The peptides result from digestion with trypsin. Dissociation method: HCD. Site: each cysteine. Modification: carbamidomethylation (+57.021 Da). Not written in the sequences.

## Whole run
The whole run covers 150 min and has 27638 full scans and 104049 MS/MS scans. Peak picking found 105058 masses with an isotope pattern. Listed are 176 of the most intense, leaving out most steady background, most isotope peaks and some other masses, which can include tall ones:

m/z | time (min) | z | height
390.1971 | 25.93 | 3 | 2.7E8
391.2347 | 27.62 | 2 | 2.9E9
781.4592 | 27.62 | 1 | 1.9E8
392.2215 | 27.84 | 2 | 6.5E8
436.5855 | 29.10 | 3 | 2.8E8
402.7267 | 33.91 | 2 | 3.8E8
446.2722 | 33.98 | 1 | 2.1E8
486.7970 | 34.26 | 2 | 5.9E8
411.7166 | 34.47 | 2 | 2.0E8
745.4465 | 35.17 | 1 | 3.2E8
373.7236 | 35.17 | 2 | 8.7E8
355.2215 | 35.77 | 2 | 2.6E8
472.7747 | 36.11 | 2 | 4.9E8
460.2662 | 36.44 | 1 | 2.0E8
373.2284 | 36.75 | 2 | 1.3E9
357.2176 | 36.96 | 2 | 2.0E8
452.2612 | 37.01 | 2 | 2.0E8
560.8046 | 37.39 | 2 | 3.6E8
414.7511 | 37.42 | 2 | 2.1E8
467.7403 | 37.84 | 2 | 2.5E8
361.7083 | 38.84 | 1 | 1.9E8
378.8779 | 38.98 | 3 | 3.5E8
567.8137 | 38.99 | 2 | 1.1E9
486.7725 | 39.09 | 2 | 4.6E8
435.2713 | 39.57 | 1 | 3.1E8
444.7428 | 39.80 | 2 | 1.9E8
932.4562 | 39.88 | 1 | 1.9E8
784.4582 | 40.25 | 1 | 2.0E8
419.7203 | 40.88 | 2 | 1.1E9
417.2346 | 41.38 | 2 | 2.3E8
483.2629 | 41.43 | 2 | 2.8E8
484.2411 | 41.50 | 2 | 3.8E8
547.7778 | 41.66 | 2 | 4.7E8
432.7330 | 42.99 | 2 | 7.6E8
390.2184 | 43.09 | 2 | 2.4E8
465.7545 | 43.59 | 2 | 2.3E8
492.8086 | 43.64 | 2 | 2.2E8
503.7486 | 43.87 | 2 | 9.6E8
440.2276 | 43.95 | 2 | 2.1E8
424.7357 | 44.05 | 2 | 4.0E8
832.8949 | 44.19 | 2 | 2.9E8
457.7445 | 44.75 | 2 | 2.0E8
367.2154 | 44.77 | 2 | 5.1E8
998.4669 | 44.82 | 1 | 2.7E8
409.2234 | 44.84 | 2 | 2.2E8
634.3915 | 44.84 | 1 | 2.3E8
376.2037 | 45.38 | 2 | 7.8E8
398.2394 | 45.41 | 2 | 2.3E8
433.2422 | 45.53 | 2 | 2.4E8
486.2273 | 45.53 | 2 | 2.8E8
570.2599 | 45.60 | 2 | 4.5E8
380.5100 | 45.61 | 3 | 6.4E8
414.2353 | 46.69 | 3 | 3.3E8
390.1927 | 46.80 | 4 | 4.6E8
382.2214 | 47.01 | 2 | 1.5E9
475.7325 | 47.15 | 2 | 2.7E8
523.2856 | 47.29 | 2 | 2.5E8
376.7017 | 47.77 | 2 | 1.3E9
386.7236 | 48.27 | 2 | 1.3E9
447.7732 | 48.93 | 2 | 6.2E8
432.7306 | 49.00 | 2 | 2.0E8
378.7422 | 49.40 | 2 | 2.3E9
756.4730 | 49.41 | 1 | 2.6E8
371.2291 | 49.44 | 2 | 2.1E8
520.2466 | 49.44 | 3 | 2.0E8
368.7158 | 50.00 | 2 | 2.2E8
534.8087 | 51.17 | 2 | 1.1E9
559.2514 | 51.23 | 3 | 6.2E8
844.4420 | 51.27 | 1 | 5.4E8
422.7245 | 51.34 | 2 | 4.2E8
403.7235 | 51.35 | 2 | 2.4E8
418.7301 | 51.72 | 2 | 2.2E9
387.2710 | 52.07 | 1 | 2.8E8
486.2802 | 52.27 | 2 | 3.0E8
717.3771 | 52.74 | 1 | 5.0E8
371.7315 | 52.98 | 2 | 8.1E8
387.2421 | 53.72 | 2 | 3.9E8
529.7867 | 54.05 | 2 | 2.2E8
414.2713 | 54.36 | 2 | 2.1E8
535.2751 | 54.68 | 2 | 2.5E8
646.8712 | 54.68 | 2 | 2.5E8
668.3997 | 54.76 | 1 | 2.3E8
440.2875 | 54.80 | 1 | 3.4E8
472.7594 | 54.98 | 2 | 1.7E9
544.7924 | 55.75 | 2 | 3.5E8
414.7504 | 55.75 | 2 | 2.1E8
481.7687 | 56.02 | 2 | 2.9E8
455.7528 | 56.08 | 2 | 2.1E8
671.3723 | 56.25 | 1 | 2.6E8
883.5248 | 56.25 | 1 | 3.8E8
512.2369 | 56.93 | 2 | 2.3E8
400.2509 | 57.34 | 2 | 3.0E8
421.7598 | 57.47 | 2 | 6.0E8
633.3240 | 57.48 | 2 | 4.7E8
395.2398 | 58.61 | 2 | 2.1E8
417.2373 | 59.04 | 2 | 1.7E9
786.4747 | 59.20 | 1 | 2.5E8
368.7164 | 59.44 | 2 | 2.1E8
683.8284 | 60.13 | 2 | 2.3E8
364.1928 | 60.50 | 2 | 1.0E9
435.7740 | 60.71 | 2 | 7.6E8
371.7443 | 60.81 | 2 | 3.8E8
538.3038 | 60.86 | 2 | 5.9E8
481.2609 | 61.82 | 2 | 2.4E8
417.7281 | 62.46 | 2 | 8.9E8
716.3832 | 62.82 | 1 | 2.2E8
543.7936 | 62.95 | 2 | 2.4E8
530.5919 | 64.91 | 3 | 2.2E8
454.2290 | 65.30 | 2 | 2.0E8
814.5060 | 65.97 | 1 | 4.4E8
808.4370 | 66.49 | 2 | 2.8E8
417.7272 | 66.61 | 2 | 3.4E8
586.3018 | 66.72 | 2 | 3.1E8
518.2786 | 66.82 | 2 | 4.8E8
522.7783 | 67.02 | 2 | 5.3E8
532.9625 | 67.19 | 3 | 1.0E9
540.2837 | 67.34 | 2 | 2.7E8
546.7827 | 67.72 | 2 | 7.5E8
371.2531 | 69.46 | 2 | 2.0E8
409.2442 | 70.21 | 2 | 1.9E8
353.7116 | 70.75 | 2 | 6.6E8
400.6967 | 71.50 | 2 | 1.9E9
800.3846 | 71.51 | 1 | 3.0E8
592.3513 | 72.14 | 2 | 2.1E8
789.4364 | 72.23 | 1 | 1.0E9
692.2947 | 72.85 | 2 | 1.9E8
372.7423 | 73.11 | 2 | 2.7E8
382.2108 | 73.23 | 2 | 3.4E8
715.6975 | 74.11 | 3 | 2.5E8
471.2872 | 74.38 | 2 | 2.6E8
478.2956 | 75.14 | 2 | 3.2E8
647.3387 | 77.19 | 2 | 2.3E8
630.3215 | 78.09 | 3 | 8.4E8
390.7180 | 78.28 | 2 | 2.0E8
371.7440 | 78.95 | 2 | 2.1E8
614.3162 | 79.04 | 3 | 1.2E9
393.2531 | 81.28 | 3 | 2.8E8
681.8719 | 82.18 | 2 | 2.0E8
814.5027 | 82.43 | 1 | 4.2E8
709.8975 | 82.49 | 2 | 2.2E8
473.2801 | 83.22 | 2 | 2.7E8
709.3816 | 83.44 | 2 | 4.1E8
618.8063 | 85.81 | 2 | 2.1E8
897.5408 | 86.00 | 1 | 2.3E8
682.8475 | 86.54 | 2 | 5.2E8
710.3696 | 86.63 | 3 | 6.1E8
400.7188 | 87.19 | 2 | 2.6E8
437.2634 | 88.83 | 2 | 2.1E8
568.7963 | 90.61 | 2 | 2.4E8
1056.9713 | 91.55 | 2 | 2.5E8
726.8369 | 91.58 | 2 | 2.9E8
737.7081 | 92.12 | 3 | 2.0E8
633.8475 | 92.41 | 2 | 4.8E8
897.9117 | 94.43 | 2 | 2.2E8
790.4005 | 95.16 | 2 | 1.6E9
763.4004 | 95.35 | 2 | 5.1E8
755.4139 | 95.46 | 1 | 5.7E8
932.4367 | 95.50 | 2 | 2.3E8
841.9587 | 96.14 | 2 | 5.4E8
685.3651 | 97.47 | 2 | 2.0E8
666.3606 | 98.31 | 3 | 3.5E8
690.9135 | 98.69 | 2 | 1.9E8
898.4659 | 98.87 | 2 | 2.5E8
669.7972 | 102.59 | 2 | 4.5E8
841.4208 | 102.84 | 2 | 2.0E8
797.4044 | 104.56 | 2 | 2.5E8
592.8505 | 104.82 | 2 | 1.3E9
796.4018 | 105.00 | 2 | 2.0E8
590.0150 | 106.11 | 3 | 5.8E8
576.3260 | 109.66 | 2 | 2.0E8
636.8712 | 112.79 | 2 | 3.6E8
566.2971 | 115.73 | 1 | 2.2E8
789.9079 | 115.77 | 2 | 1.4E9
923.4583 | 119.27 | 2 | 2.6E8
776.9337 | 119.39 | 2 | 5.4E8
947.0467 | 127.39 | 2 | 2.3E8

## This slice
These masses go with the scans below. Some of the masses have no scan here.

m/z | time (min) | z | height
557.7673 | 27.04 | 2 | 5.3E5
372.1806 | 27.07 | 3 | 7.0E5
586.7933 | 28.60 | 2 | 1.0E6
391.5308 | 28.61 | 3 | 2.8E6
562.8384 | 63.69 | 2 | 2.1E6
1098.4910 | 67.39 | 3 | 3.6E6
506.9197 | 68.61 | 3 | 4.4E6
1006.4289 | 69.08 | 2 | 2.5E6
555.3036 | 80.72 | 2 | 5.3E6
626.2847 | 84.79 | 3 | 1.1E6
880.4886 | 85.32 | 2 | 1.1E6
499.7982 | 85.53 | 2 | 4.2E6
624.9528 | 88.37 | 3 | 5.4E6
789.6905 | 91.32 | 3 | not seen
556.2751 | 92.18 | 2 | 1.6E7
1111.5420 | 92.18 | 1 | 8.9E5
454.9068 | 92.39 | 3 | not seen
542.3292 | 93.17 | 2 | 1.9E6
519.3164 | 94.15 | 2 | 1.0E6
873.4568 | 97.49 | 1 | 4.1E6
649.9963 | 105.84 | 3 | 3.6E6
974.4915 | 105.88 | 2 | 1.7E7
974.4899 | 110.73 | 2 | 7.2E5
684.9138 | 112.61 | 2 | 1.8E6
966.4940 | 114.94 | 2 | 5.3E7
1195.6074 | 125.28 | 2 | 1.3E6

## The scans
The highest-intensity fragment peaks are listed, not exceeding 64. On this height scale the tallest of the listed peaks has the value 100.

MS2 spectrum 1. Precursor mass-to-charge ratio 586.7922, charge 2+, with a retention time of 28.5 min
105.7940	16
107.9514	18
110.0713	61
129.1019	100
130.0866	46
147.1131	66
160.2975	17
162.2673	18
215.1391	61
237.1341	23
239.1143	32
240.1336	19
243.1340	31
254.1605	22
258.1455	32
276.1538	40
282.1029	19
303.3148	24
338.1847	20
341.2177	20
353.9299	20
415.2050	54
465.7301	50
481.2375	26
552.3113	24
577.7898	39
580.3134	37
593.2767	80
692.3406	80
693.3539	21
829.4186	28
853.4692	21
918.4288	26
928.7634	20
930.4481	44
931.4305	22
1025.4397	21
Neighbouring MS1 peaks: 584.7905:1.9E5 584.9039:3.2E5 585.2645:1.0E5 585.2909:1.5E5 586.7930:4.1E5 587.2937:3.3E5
Plausible peptides:
1. LETHVSTEEK [very strong]
Fragment assignments: {"imm. H": 110.0713, "y(1)-H2O+": 129.1019, "y(1)-NH3+": 130.0866, "y(1)+": 147.1131, "a(2)+": 215.1391, "internal-HV": 237.1341, "internal-TH": 239.1143, "b(2)+": 243.1340, "y(2)-H2O+": 258.1455, "y(2)+": 276.1538, "internal-THV": 338.1847, "y(7)++": 415.2050, "y(8)++": 465.7301, "b(4)+": 481.2375, "a(5)+": 552.3113, "precursor-H2O++": 577.7898, "b(5)+": 580.3134, "y(5)+": 593.2767, "y(6)+": 692.3406, "y(7)+": 829.4186, "y(8)+": 930.4481}

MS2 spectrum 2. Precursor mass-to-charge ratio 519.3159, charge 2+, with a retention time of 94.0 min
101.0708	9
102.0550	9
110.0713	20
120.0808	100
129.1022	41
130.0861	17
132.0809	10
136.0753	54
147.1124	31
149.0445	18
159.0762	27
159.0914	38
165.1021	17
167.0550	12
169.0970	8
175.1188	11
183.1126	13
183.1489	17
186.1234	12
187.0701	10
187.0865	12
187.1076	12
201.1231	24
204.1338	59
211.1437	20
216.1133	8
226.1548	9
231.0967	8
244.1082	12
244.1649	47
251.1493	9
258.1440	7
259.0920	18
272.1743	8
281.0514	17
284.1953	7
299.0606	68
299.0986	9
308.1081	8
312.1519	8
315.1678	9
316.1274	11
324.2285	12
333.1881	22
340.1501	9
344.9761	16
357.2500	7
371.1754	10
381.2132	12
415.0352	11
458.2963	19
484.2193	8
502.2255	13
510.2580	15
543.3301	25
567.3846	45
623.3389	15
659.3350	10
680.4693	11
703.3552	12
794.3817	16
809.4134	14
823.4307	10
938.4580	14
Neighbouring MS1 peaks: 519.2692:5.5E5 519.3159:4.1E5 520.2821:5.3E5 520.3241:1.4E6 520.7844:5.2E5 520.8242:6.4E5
Plausible peptides:
1. EEVIPLLPK [very strong]
Fragment assignments: {"a(1)+": 102.0550, "y(1)-H2O+": 129.1022, "y(1)-NH3+": 130.0861, "y(1)+": 147.1124, "y(2)-H2O+": 226.1548, "a(2)+": 231.0967, "y(2)+": 244.1649, "b(2)+": 259.0920, "y(5)++": 284.1953, "b(3)-H2O+": 340.1501, "y(3)+": 357.2500, "y(5)+": 567.3846, "y(6)+": 680.4693}

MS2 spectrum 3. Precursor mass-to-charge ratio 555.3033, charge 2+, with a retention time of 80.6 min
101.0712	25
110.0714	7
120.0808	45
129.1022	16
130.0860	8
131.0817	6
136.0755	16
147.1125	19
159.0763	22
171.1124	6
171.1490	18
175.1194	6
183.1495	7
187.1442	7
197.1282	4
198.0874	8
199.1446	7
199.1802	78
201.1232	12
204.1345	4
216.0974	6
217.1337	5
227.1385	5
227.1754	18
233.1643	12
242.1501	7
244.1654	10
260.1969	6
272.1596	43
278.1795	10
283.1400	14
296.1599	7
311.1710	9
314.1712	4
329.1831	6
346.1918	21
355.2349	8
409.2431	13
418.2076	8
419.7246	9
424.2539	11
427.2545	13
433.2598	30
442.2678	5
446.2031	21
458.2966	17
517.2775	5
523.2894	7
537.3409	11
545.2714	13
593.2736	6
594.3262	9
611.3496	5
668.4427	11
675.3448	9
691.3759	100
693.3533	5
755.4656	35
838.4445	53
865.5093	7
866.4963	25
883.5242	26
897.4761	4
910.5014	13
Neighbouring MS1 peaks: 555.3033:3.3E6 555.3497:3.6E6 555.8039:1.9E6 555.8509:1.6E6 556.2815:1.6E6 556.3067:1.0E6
Plausible peptides:
1. TGIFPANYVK [very strong]
Fragment assignments: {"imm. F": 120.0808, "y(1)-H2O+": 129.1022, "y(1)-NH3+": 130.0860, "a(2)+": 131.0817, "imm. Y": 136.0755, "y(1)+": 147.1125, "b(2)+": 159.0763, "a(3)+": 244.1654, "b(3)+": 272.1596, "internal-PAN": 283.1400, "y(6)++": 346.1918, "y(3)+": 409.2431, "y(7)++": 419.7246, "internal-PANY": 446.2031, "y(4)+": 523.2894, "internal-PANYV": 545.2714, "y(5)+": 594.3262, "y(6)+": 691.3759, "y(7)+": 838.4445}

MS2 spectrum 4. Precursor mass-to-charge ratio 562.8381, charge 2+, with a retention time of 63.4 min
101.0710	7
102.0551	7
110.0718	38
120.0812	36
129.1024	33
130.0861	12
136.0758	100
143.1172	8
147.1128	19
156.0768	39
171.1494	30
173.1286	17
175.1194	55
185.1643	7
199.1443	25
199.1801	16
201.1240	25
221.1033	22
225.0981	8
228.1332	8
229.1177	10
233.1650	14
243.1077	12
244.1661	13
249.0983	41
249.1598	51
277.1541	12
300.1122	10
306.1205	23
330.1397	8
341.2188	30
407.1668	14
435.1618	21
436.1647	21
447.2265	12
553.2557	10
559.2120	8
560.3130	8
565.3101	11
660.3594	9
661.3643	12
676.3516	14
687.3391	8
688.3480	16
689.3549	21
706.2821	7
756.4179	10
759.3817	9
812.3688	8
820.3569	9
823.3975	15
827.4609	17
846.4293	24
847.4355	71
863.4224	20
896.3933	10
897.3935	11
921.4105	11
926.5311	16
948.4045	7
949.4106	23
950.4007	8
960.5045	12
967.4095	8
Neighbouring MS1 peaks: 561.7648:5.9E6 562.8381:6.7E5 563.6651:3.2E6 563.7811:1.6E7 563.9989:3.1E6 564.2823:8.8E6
Plausible peptides:
1. VVVATSLNPPK [strong]
Fragment assignments: {"y(1)-H2O+": 129.1024, "y(1)-NH3+": 130.0861, "y(1)+": 147.1128, "a(2)+": 171.1494, "b(2)+": 199.1443, "y(2)+": 244.1661, "y(3)+": 341.2188, "y(8)+": 827.4609, "y(9)+": 926.5311}

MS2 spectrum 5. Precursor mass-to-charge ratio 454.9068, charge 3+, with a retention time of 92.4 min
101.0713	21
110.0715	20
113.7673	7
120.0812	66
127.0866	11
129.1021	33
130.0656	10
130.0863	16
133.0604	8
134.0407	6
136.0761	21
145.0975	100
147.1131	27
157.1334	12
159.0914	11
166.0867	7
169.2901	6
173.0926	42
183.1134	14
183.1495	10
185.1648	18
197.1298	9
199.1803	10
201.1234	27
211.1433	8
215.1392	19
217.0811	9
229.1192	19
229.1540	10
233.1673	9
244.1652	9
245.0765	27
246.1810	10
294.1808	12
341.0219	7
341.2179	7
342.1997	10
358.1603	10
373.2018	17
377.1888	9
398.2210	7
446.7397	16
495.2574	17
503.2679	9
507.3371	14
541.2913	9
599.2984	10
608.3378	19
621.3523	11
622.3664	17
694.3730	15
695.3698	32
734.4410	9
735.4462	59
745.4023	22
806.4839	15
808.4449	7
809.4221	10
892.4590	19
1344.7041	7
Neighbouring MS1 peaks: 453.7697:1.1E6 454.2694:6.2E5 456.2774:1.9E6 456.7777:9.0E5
Plausible peptides:
1. LDEIFHLSNFK [very strong]
Fragment assignments: {"imm. H": 110.0715, "imm. F": 120.0812, "y(1)-H2O+": 129.1021, "y(1)-NH3+": 130.0863, "y(1)+": 147.1131, "a(2)+": 201.1234, "b(2)+": 229.1192, "y(2)+": 294.1808, "b(3)+": 358.1603, "y(6)++": 373.2018, "internal-IFH": 398.2210, "y(7)++": 446.7397, "y(4)+": 495.2574, "y(5)+": 608.3378, "y(6)+": 745.4023, "y(7)+": 892.4590}

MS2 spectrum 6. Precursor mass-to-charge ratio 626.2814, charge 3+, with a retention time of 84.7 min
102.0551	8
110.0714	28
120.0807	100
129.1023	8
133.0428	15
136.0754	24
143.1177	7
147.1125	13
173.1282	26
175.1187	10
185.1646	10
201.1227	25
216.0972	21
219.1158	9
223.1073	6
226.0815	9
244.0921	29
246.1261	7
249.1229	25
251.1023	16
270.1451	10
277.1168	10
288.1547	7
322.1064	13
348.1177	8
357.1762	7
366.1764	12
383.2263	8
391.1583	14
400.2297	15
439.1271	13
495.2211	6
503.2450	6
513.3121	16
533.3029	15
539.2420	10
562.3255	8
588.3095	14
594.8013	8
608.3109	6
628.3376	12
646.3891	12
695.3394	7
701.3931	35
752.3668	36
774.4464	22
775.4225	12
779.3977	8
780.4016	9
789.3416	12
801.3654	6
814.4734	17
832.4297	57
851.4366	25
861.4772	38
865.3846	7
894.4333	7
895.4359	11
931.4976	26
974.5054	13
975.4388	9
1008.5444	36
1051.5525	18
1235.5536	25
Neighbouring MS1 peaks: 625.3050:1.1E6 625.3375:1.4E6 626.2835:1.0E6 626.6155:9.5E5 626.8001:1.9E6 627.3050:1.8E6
Plausible peptides:
1. FEDIHPYSVSYSW[Trp->Kynurenin]DK [moderate]
Fragment assignments: {"imm. E": 102.0551, "imm. H": 110.0714, "imm. F": 120.0807, "y(1)-H2O+": 129.1023, "imm. Y": 136.0754, "y(1)+": 147.1125, "a(2)+": 249.1229, "b(2)+": 277.1168, "internal-DIH": 366.1764, "b(8)++": 495.2211, "y(4)+": 539.2420, "y(6)+": 789.3416, "y(14)++": 865.3846, "y(8)+": 975.4388, "y(10)+": 1235.5536}

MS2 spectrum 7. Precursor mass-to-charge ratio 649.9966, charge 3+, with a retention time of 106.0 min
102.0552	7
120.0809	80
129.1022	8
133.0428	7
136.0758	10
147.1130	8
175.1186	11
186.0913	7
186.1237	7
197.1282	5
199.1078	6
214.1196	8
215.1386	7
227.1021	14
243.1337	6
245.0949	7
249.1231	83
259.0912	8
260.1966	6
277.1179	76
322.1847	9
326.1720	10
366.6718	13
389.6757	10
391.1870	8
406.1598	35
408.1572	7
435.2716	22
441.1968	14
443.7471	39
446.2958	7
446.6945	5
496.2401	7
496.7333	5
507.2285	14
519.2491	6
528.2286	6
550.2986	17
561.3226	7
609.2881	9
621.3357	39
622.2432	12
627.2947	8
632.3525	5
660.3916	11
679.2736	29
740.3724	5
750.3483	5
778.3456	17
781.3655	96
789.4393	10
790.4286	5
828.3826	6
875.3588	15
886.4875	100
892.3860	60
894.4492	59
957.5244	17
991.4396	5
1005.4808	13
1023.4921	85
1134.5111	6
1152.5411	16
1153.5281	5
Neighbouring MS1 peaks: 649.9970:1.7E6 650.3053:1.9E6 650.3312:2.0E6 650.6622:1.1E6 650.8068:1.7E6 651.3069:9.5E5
Plausible peptides:
1. PM[Oxidation]YVDGVNVAPEVDSVLK [very strong]
Fragment assignments: {"imm. E": 102.0552, "y(1)-H2O+": 129.1022, "imm. Y": 136.0758, "y(1)+": 147.1130, "y(4)-NH3++": 215.1386, "b(2)+": 245.0949, "y(2)+": 260.1966, "y(6)-NH3++": 322.1847, "internal-PEV": 326.1720, "b(3)+": 408.1572, "internal-PEVD": 441.1968, "y(8)++": 443.7471, "y(4)+": 446.2958, "b(4)+": 507.2285, "internal-PEVDS": 528.2286, "y(5)+": 561.3226, "internal-PEVDSV": 627.2947, "y(6)+": 660.3916, "b(6)+": 679.2736, "a(7)+": 750.3483, "b(7)+": 778.3456, "y(7)+": 789.4393, "b(8)-CH4SO+": 828.3826, "b(8)-NH3+": 875.3588, "y(8)+": 886.4875, "b(8)+": 892.3860, "y(9)+": 957.5244}

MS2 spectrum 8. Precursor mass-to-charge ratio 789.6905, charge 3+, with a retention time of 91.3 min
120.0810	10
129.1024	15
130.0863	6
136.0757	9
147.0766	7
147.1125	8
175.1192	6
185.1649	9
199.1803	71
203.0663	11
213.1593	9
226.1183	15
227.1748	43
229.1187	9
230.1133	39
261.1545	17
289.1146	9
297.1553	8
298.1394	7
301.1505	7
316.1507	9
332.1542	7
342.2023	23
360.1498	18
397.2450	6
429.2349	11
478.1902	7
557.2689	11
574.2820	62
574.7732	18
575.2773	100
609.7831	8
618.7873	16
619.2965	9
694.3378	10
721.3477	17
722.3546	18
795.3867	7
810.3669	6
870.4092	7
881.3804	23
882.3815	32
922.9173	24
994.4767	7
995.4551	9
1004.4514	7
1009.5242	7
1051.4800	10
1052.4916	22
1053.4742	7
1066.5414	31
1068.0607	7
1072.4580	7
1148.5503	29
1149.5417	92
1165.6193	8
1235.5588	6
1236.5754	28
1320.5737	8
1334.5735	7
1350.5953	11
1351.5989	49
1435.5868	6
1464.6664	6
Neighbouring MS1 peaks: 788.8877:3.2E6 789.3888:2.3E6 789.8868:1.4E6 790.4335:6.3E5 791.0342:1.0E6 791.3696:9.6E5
Plausible peptides:
1. SSNAYPQALDFTSDLSHDENR [strong]
Fragment assignments: {"imm. F": 120.0810, "imm. Y": 136.0757, "a(2)+": 147.0766, "y(1)+": 175.1192, "b(3)+": 289.1146, "a(4)+": 332.1542, "b(4)+": 360.1498, "y(14)++": 810.3669, "y(7)+": 870.4092, "y(16)++": 922.9173, "y(17)-H2O++": 995.4551, "y(17)++": 1004.4514, "y(9)+": 1072.4580, "y(11)+": 1320.5737, "y(12)+": 1435.5868}

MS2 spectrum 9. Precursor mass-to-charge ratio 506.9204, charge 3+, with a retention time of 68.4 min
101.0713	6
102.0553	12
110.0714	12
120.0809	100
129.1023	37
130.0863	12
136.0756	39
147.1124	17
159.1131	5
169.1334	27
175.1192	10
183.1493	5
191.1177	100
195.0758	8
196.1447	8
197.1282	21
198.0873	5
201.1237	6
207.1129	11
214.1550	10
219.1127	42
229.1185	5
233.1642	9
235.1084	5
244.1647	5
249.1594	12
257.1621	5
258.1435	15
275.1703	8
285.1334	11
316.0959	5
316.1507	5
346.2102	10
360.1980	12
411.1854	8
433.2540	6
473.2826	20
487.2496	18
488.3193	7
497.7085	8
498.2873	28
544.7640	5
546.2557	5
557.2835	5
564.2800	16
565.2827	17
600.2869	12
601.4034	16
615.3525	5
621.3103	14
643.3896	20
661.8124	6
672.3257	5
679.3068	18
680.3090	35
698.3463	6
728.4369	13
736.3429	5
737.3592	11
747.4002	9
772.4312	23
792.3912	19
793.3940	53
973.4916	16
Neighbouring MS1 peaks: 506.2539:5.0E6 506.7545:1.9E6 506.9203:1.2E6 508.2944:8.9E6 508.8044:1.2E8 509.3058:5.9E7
Plausible peptides:
1. PVSFDPESIRDEK [strong]
Fragment assignments: {"imm. E": 102.0553, "imm. F": 120.0809, "y(1)-H2O+": 129.1023, "y(1)-NH3+": 130.0863, "y(1)+": 147.1124, "a(2)+": 169.1334, "b(2)+": 197.1282, "y(2)-H2O+": 258.1435, "y(8)++": 487.2496, "y(9)++": 544.7640, "b(5)+": 546.2557, "y(11)++": 661.8124, "internal-PESIRD": 698.3463, "y(6)+": 747.4002, "y(8)+": 973.4916}

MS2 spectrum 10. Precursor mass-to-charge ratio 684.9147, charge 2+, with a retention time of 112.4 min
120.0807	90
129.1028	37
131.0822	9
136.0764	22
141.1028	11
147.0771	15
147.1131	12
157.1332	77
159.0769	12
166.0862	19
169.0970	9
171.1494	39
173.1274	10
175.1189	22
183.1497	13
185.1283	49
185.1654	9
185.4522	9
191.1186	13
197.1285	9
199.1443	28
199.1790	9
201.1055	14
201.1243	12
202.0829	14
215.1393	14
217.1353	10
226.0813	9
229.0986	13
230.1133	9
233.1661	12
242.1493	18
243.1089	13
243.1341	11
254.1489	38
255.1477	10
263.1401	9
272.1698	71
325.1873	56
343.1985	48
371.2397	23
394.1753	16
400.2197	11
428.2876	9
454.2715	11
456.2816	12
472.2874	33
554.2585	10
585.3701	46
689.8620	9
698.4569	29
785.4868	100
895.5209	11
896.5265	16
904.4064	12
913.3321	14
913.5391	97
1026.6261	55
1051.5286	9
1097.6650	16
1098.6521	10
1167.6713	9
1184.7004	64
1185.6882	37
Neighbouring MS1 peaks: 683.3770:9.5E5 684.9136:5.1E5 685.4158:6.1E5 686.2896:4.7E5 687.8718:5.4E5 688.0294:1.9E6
Plausible peptides:
1. AISALQSLLTVPR [very strong]
Fragment assignments: {"internal-SA-CO": 131.0822, "a(2)+": 157.1332, "internal-SA": 159.0769, "internal-IS-CO": 173.1274, "y(1)+": 175.1189, "b(2)+": 185.1283, "internal-VP": 197.1285, "internal-IS": 201.1243, "internal-LT": 215.1393, "internal-LQ": 242.1493, "b(3)-H2O+": 254.1489, "y(2)-NH3+": 255.1477, "y(2)+": 272.1698, "b(4)-H2O+": 325.1873, "b(4)+": 343.1985, "y(3)+": 371.2397, "internal-SALQ": 400.2197, "a(5)+": 428.2876, "y(4)-H2O+": 454.2715, "b(5)+": 456.2816, "y(4)+": 472.2874, "y(5)+": 585.3701, "y(6)+": 698.4569, "y(7)+": 785.4868, "y(8)-NH3+": 896.5265, "y(8)+": 913.5391, "y(9)+": 1026.6261, "b(11)+": 1097.6650, "y(11)-NH3+": 1167.6713, "y(11)+": 1184.7004}

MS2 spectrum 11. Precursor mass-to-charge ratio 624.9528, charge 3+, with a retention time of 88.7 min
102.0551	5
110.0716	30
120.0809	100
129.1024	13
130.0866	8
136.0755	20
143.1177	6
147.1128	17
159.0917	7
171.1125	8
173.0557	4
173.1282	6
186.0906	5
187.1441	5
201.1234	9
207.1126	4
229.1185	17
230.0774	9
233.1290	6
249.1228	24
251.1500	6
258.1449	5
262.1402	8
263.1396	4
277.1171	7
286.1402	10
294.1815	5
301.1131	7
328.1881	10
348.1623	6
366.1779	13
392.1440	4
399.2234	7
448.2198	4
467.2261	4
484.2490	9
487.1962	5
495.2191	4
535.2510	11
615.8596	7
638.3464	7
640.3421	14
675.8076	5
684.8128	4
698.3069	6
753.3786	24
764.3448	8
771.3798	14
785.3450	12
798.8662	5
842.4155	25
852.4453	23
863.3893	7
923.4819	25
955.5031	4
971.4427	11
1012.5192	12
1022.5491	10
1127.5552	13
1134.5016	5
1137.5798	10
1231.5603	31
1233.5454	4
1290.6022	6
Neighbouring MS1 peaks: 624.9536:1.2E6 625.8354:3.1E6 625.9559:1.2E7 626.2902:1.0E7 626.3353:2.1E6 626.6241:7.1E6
Plausible peptides:
1. FEDIHPYSVSYSWDK [very strong]
Fragment assignments: {"imm. E": 102.0551, "imm. H": 110.0716, "imm. F": 120.0809, "y(1)-H2O+": 129.1024, "y(1)-NH3+": 130.0866, "imm. Y": 136.0755, "y(1)+": 147.1128, "imm. W": 159.0917, "internal-DI-CO": 201.1234, "internal-DI": 229.1185, "a(2)+": 249.1228, "internal-IH": 251.1500, "y(2)+": 262.1402, "b(2)+": 277.1171, "internal-DIH": 366.1779, "b(3)+": 392.1440, "y(3)+": 448.2198, "b(8)++": 495.2191, "y(4)+": 535.2510, "y(11)-H2O++": 675.8076, "y(11)++": 684.8128, "y(5)+": 698.3069, "y(6)+": 785.3450, "y(13)++": 798.8662, "y(14)++": 863.3893, "y(8)+": 971.4427, "y(9)+": 1134.5016, "y(10)+": 1231.5603}

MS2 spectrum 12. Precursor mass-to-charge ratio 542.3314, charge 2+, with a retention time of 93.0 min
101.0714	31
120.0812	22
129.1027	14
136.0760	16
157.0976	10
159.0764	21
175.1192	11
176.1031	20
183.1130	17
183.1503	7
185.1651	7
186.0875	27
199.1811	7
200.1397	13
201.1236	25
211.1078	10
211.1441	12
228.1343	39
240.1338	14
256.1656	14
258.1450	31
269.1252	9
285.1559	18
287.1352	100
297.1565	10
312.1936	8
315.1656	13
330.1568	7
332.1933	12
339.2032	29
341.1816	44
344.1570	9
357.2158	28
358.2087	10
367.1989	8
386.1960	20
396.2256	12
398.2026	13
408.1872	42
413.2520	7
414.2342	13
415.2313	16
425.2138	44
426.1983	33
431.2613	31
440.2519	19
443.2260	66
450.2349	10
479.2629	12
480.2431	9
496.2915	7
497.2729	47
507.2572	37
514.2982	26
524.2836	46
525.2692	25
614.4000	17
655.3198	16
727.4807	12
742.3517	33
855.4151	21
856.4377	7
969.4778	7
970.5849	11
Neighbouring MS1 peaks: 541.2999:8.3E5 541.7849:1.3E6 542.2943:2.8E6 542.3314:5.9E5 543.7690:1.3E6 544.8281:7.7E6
Plausible peptides:
1. LDQLNLVLR [moderate]
Fragment assignments: {"imm. Q": 101.0714, "y(1)+": 175.1192, "a(2)+": 201.1236, "b(2)-H2O+": 211.1078, "y(5)+": 614.4000, "y(6)+": 727.4807, "y(8)+": 970.5849}

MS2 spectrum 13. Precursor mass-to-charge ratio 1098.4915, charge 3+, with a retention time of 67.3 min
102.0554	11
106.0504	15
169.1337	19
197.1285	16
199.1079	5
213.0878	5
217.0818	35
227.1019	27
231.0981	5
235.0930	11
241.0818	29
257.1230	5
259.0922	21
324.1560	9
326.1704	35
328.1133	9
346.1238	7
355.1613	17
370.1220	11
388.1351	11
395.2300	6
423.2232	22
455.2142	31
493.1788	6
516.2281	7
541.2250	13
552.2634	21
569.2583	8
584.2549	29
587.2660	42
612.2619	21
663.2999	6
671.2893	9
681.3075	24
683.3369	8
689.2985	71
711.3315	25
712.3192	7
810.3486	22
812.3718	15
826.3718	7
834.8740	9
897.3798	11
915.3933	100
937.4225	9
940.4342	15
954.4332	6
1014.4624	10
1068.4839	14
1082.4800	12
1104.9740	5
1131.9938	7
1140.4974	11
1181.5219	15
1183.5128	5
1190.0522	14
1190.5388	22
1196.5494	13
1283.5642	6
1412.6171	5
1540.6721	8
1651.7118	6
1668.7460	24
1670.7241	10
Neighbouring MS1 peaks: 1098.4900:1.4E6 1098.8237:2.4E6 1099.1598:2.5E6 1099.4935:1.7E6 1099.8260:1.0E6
Plausible peptides:
1. KEEEAPQQQQSEQQPEQGEAVPEPVEEES [very strong]
Fragment assignments: {"imm. E": 102.0554, "y(1)+": 106.0504, "internal-VP-CO": 169.1337, "internal-VP": 197.1285, "internal-PE-CO": 199.1079, "y(2)-H2O+": 217.0818, "internal-PE": 227.1019, "internal-EE-CO": 231.0981, "y(2)+": 235.0930, "internal-EE-H2O": 241.0818, "internal-QQ": 257.1230, "internal-EE": 259.0922, "internal-PEP": 324.1560, "internal-VPE": 326.1704, "y(3)-H2O+": 346.1238, "internal-QPE": 355.1613, "internal-EEE-H2O": 370.1220, "internal-EEE": 388.1351, "internal-VPEP": 423.2232, "internal-EPVE": 455.2142, "y(4)+": 493.1788, "b(4)+": 516.2281, "internal-PEQGE": 541.2250, "internal-PEPVE": 552.2634, "b(5)-H2O+": 569.2583, "internal-PVEEE": 584.2549, "b(5)+": 587.2660, "internal-PEQGEA": 612.2619, "y(6)-H2O+": 671.2893, "internal-PEPVEE": 681.3075, "y(6)+": 689.2985, "b(7)+": 812.3718, "b(14)-NH3++": 826.3718, "b(14)++": 834.8740, "y(8)-H2O+": 897.3798, "y(8)+": 915.3933, "b(8)+": 940.4342, "y(9)+": 1014.4624, "b(9)+": 1068.4839, "b(19)++": 1104.9740, "b(20)-NH3++": 1131.9938, "b(20)++": 1140.4974, "b(21)-NH3++": 1181.5219, "b(21)++": 1190.0522, "b(10)+": 1196.5494, "b(11)+": 1283.5642, "b(12)+": 1412.6171, "b(13)+": 1540.6721, "b(14)-NH3+": 1651.7118, "b(14)+": 1668.7460}

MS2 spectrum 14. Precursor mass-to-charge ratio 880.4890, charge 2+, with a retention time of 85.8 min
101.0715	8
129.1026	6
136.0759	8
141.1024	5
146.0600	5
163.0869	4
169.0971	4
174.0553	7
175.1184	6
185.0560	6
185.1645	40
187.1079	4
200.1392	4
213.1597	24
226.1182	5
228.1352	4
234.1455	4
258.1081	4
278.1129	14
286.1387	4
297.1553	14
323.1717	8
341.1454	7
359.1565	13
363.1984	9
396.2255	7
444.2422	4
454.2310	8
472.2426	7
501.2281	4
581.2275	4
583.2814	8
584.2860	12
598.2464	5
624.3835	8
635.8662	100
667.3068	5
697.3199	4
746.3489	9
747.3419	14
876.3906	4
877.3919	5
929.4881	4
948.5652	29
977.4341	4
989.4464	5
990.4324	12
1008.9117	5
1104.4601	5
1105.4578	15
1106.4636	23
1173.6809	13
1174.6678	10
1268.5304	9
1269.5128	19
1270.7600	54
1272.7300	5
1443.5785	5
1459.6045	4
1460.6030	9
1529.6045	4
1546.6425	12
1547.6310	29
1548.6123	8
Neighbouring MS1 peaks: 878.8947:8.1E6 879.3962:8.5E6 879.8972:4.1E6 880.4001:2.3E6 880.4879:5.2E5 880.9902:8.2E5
Plausible peptides:
1. TSSTLPPQPGAVPALAPR [strong]
Fragment assignments: {"imm. Q": 101.0715, "y(1)+": 175.1184, "internal-PGA": 226.1182, "internal-GAV": 228.1352, "b(3)-H2O+": 258.1081, "internal-PPQ": 323.1717, "b(4)-H2O+": 359.1565, "b(5)-H2O+": 472.2426, "y(6)+": 624.3835, "y(13)++": 635.8662, "y(10)+": 948.5652, "y(12)+": 1173.6809}

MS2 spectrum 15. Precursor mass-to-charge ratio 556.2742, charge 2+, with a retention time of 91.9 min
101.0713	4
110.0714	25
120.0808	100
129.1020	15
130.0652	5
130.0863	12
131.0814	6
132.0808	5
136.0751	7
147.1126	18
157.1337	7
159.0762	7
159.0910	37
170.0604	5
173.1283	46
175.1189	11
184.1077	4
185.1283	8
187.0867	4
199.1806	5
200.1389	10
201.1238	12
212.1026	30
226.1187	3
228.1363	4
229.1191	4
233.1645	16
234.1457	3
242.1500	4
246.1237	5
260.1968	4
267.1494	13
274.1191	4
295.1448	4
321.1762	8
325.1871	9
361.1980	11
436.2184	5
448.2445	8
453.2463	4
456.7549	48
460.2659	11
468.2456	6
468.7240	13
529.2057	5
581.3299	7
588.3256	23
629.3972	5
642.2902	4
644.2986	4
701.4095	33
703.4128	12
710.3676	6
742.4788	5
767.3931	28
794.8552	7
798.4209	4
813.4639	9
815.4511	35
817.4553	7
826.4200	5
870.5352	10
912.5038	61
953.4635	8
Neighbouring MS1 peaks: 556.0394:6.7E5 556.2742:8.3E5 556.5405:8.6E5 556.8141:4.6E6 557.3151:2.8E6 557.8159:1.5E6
Plausible peptides:
1. ASWGELFSSK [very strong]
Fragment assignments: {"imm. F": 120.0808, "y(1)-H2O+": 129.1020, "y(1)-NH3+": 130.0863, "a(2)+": 131.0814, "y(1)+": 147.1126, "b(2)+": 159.0762, "imm. W": 159.0910, "y(2)+": 234.1457, "y(3)+": 321.1762, "y(4)+": 468.2456, "y(8)-NH3++": 468.7240, "y(5)+": 581.3299, "b(6)+": 644.2986, "y(6)+": 710.3676, "y(7)+": 767.3931, "y(8)+": 953.4635}

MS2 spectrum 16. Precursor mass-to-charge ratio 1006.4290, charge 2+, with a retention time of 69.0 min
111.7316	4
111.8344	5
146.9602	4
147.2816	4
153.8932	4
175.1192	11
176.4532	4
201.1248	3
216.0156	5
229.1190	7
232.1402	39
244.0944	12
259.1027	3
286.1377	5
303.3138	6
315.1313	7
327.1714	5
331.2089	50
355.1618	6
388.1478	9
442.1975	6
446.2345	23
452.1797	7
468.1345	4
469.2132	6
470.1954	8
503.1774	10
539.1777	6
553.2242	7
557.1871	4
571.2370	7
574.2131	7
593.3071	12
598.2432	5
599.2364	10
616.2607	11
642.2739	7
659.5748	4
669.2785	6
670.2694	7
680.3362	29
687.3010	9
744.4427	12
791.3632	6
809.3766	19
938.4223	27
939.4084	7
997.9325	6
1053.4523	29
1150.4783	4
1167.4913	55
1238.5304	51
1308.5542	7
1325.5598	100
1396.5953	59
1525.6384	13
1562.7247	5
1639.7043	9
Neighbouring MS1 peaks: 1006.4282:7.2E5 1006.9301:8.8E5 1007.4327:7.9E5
Plausible peptides:
1. LDGSNEASANDEESFDVGR [very strong]
Fragment assignments: {"y(1)+": 175.1192, "a(2)+": 201.1248, "b(2)+": 229.1190, "y(2)+": 232.1402, "internal-NE": 244.0944, "internal-GSN": 259.1027, "b(3)+": 286.1377, "internal-NEA": 315.1313, "y(3)+": 331.2089, "b(4)-H2O+": 355.1618, "internal-GSNE": 388.1478, "y(4)+": 446.2345, "y(5)+": 593.3071, "b(6)-H2O+": 598.2432, "b(6)-NH3+": 599.2364, "b(6)+": 616.2607, "b(7)-H2O+": 669.2785, "b(7)-NH3+": 670.2694, "y(6)+": 680.3362, "b(7)+": 687.3010, "y(7)-H2O+": 791.3632, "y(7)+": 809.3766, "y(8)+": 938.4223, "y(9)+": 1053.4523, "y(10)-NH3+": 1150.4783, "y(10)+": 1167.4913, "y(11)+": 1238.5304, "y(12)+": 1325.5598, "y(13)+": 1396.5953, "y(14)+": 1525.6384}

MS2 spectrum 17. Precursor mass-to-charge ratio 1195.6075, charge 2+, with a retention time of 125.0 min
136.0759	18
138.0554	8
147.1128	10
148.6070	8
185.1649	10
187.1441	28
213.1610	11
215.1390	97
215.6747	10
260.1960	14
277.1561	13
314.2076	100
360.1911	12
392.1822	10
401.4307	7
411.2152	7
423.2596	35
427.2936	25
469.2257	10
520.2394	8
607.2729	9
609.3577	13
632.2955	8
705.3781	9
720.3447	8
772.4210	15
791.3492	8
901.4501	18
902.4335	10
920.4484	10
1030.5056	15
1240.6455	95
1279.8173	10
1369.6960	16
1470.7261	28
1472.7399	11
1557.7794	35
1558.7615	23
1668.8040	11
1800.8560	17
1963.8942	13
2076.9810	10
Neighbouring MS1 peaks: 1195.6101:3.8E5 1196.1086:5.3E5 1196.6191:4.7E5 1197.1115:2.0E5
Plausible peptides:
1. TLVLYDQSTEPLEEYSVYLK [very strong]
Fragment assignments: {"imm. Y": 136.0759, "y(1)+": 147.1128, "internal-LV-CO": 185.1649, "a(2)+": 187.1441, "internal-LV": 213.1610, "b(2)+": 215.1390, "y(2)+": 260.1960, "internal-LY": 277.1561, "b(3)+": 314.2076, "internal-LYD": 392.1822, "y(3)+": 423.2596, "b(4)+": 427.2936, "internal-EPLE": 469.2257, "internal-LYDQ": 520.2394, "y(5)+": 609.3577, "internal-PLEEY": 632.2955, "b(6)+": 705.3781, "y(6)+": 772.4210, "y(7)+": 901.4501, "y(8)+": 1030.5056, "y(10)+": 1240.6455, "y(11)+": 1369.6960, "y(12)+": 1470.7261, "y(13)+": 1557.7794, "y(14)-NH3+": 1668.8040, "y(15)+": 1800.8560, "y(16)+": 1963.8942, "y(17)+": 2076.9810}

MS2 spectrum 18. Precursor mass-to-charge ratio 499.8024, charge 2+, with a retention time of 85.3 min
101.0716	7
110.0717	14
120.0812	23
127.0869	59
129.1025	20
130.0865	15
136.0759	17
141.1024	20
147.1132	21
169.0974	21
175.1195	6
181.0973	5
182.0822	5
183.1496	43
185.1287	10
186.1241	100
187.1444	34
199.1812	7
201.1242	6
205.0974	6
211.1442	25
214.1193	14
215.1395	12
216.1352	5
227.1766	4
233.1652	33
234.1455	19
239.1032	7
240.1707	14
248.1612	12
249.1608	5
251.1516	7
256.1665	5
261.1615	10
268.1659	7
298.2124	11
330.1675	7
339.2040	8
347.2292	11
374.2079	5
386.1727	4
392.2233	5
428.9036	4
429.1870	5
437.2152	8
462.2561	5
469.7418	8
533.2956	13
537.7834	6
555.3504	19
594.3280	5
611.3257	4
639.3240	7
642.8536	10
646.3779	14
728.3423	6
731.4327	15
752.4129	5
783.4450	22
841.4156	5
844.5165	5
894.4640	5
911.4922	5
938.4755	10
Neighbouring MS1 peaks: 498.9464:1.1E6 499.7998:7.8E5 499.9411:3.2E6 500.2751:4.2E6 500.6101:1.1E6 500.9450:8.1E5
Plausible peptides:
1. TLDLPPLTK picked at isotope +1 [moderate]
Fragment assignments: {"y(1)-H2O+": 129.1025, "y(1)-NH3+": 130.0865, "y(1)+": 147.1132, "a(2)+": 187.1444, "b(2)+": 215.1395, "y(2)+": 248.1612, "b(3)+": 330.1675, "y(5)+": 555.3504}

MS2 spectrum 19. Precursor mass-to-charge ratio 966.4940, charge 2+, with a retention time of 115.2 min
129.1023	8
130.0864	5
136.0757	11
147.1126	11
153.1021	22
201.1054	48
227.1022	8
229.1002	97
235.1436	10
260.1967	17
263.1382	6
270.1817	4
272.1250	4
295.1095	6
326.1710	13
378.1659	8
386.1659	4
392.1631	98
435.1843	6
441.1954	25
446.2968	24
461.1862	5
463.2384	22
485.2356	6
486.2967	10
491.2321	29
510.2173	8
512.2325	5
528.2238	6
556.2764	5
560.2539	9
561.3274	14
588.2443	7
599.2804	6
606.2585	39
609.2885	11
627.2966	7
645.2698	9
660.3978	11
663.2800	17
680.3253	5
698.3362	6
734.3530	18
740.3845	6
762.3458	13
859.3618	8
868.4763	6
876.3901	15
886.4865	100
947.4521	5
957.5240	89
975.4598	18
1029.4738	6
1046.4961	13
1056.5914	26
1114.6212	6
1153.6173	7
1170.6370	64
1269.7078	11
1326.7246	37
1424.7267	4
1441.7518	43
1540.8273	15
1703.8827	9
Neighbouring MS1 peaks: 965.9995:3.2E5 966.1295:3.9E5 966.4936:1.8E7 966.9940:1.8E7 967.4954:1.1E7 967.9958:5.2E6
Against scan 7, the neutral mass is about 15.99 Da lighter. The peaks in common include scan 7's y(1)+, y(2)+, y(4)+, y(5)+, y(6)+, y(8)+ and y(9)+. Shifted by that mass: scan 7's b(2)+ to 229.1002, b(3)+ to 392.1631, b(4)+ to 491.2321, b(6)+ to 663.2800, b(7)+ to 762.3458.
Plausible peptides:
1. PMYVDGVNVAPEVDSVLK [very strong]
Fragment assignments: {"y(1)-H2O+": 129.1023, "y(1)-NH3+": 130.0864, "imm. Y": 136.0757, "y(1)+": 147.1126, "a(2)+": 201.1054, "internal-PE": 227.1022, "b(2)+": 229.1002, "internal-YV-CO": 235.1436, "y(2)+": 260.1967, "internal-YV": 263.1382, "internal-VDG": 272.1250, "internal-MY": 295.1095, "internal-PEV": 326.1710, "internal-YVD": 378.1659, "internal-DGVN": 386.1659, "b(3)+": 392.1631, "internal-YVDG": 435.1843, "internal-PEVD": 441.1954, "y(4)+": 446.2968, "a(4)+": 463.2384, "b(4)+": 491.2321, "y(5)+": 561.3274, "b(5)-H2O+": 588.2443, "b(5)+": 606.2585, "internal-PEVDSV": 627.2966, "b(6)-H2O+": 645.2698, "y(6)+": 660.3978, "b(6)+": 663.2800, "a(7)+": 734.3530, "b(7)+": 762.3458, "b(8)-NH3+": 859.3618, "y(8)-H2O+": 868.4763, "b(8)+": 876.3901, "y(8)+": 886.4865, "y(9)+": 957.5240, "b(9)+": 975.4598, "b(10)-NH3+": 1029.4738, "b(10)+": 1046.4961, "y(10)+": 1056.5914, "y(11)-NH3+": 1153.6173, "y(11)+": 1170.6370, "y(12)+": 1269.7078, "y(13)+": 1326.7246, "y(14)-NH3+": 1424.7267, "y(14)+": 1441.7518, "y(15)+": 1540.8273, "y(16)+": 1703.8827}

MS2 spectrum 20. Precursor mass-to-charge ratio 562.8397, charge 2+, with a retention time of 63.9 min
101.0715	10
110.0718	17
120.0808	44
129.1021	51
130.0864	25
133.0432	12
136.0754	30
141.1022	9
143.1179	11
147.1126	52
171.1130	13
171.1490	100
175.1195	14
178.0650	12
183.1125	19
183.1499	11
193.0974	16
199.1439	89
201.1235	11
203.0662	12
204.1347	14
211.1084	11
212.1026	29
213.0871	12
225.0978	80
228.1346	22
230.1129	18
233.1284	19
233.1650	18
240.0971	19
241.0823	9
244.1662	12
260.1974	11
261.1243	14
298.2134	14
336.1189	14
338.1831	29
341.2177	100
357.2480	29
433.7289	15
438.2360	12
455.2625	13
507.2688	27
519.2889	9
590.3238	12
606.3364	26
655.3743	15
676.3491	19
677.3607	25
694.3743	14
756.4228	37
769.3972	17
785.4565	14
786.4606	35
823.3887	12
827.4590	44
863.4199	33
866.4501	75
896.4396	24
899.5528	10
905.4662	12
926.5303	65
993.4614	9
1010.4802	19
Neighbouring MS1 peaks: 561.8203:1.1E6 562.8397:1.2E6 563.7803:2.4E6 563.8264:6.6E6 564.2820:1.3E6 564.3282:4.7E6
The same precursor as scan 4. The peaks in common include scan 4's b(2)+, y(1)+, y(2)+, y(3)+, y(8)+ and y(9)+.
Plausible peptides:
1. VVVATSLNPPK [very strong]
Fragment assignments: {"y(1)-H2O+": 129.1021, "y(1)-NH3+": 130.0864, "y(1)+": 147.1126, "a(2)+": 171.1490, "b(2)+": 199.1439, "y(2)+": 244.1662, "b(3)+": 298.2134, "y(3)+": 341.2177, "y(4)-NH3+": 438.2360, "y(4)+": 455.2625, "y(6)+": 655.3743, "y(7)+": 756.4228, "y(8)+": 827.4590, "y(9)+": 926.5303}

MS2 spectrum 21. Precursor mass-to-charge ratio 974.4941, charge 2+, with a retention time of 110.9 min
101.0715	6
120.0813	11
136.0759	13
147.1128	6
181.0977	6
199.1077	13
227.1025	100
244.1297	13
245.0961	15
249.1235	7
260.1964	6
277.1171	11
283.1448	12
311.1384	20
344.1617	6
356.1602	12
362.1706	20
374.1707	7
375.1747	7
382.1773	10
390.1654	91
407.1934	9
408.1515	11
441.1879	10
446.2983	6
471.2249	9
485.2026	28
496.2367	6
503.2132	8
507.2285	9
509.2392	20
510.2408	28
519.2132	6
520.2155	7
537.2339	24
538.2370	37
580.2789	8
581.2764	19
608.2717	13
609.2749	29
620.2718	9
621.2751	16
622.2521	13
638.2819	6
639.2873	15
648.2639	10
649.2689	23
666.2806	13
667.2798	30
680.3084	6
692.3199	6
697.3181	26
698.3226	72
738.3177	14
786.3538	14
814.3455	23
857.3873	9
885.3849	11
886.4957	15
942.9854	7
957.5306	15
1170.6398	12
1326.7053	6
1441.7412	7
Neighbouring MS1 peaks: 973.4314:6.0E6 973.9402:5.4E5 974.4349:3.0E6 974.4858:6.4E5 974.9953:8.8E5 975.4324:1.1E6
The same neutral mass as scan 7, in a different charge state, but 5 min later. The peaks in common include that scan's b(2)+, b(3)+, b(4)+, y(1)+, y(2)+, y(4)+, y(8)+ and y(9)+.
Plausible peptides:
1. PM[Oxidation]YVDGVNVAPEVDSVLK [strong]
Fragment assignments: {"imm. Y": 136.0759, "y(1)+": 147.1128, "b(2)-CH4SO+": 181.0977, "b(2)+": 245.0961, "y(2)+": 260.1964, "b(3)-CH4SO+": 344.1617, "b(3)+": 408.1515, "y(4)+": 446.2983, "b(4)+": 507.2285, "b(5)+": 622.2521, "y(8)+": 886.4957, "y(9)+": 957.5306, "y(11)+": 1170.6398, "y(13)+": 1326.7053, "y(14)+": 1441.7412}

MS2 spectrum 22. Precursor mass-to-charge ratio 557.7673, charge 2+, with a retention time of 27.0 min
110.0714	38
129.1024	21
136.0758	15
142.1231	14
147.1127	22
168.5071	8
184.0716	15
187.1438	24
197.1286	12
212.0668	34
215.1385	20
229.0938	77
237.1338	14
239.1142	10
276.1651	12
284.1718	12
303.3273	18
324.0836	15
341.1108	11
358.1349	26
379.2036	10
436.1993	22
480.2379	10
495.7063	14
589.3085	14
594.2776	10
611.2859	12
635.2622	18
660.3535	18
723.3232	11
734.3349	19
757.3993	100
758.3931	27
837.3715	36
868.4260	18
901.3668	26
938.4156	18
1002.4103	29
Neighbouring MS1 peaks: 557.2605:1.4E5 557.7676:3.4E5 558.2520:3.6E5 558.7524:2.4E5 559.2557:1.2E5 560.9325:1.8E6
Plausible peptides:
1. NNEPAGFTHK [very strong]
Fragment assignments: {"imm. H": 110.0714, "y(1)-H2O+": 129.1024, "y(1)+": 147.1127, "b(2)-NH3+": 212.0668, "b(2)+": 229.0938, "internal-TH": 239.1142, "y(2)+": 284.1718, "b(3)-NH3+": 341.1108, "b(3)+": 358.1349, "y(7)++": 379.2036, "y(5)+": 589.3085, "y(7)+": 757.3993, "y(8)-H2O+": 868.4260}

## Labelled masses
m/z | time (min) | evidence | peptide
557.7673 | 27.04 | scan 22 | NNEPAGFTHK
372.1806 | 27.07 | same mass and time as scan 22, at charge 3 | NNEPAGFTHK
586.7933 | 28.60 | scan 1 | LETHVSTEEK
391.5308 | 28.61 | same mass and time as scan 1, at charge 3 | LETHVSTEEK
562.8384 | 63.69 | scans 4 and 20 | VVVATSLNPPK
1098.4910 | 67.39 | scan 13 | KEEEAPQQQQSEQQPEQGEAVPEPVEEES
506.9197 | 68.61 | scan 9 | PVSFDPESIRDEK
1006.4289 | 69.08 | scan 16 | LDGSNEASANDEESFDVGR
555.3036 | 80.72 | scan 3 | TGIFPANYVK
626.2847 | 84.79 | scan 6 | FEDIHPYSVSYSW[Trp->Kynurenin]DK (uncertain)
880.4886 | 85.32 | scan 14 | TSSTLPPQPGAVPALAPR
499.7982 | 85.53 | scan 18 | TLDLPPLTK picked at isotope +1 (uncertain)
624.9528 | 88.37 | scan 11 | FEDIHPYSVSYSWDK
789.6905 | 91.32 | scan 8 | SSNAYPQALDFTSDLSHDENR
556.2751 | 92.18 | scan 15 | ASWGELFSSK
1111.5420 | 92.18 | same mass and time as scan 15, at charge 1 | ASWGELFSSK
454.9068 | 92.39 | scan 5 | LDEIFHLSNFK
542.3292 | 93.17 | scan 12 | LDQLNLVLR (uncertain)
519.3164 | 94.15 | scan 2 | EEVIPLLPK
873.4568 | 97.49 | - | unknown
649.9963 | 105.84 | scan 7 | PM[Oxidation]YVDGVNVAPEVDSVLK
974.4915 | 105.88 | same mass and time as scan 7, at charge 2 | PM[Oxidation]YVDGVNVAPEVDSVLK
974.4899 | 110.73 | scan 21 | PM[Oxidation]YVDGVNVAPEVDSVLK
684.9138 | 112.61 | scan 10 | AISALQSLLTVPR
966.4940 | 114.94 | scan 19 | PMYVDGVNVAPEVDSVLK
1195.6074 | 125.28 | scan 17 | TLVLYDQSTEPLEEYSVYLK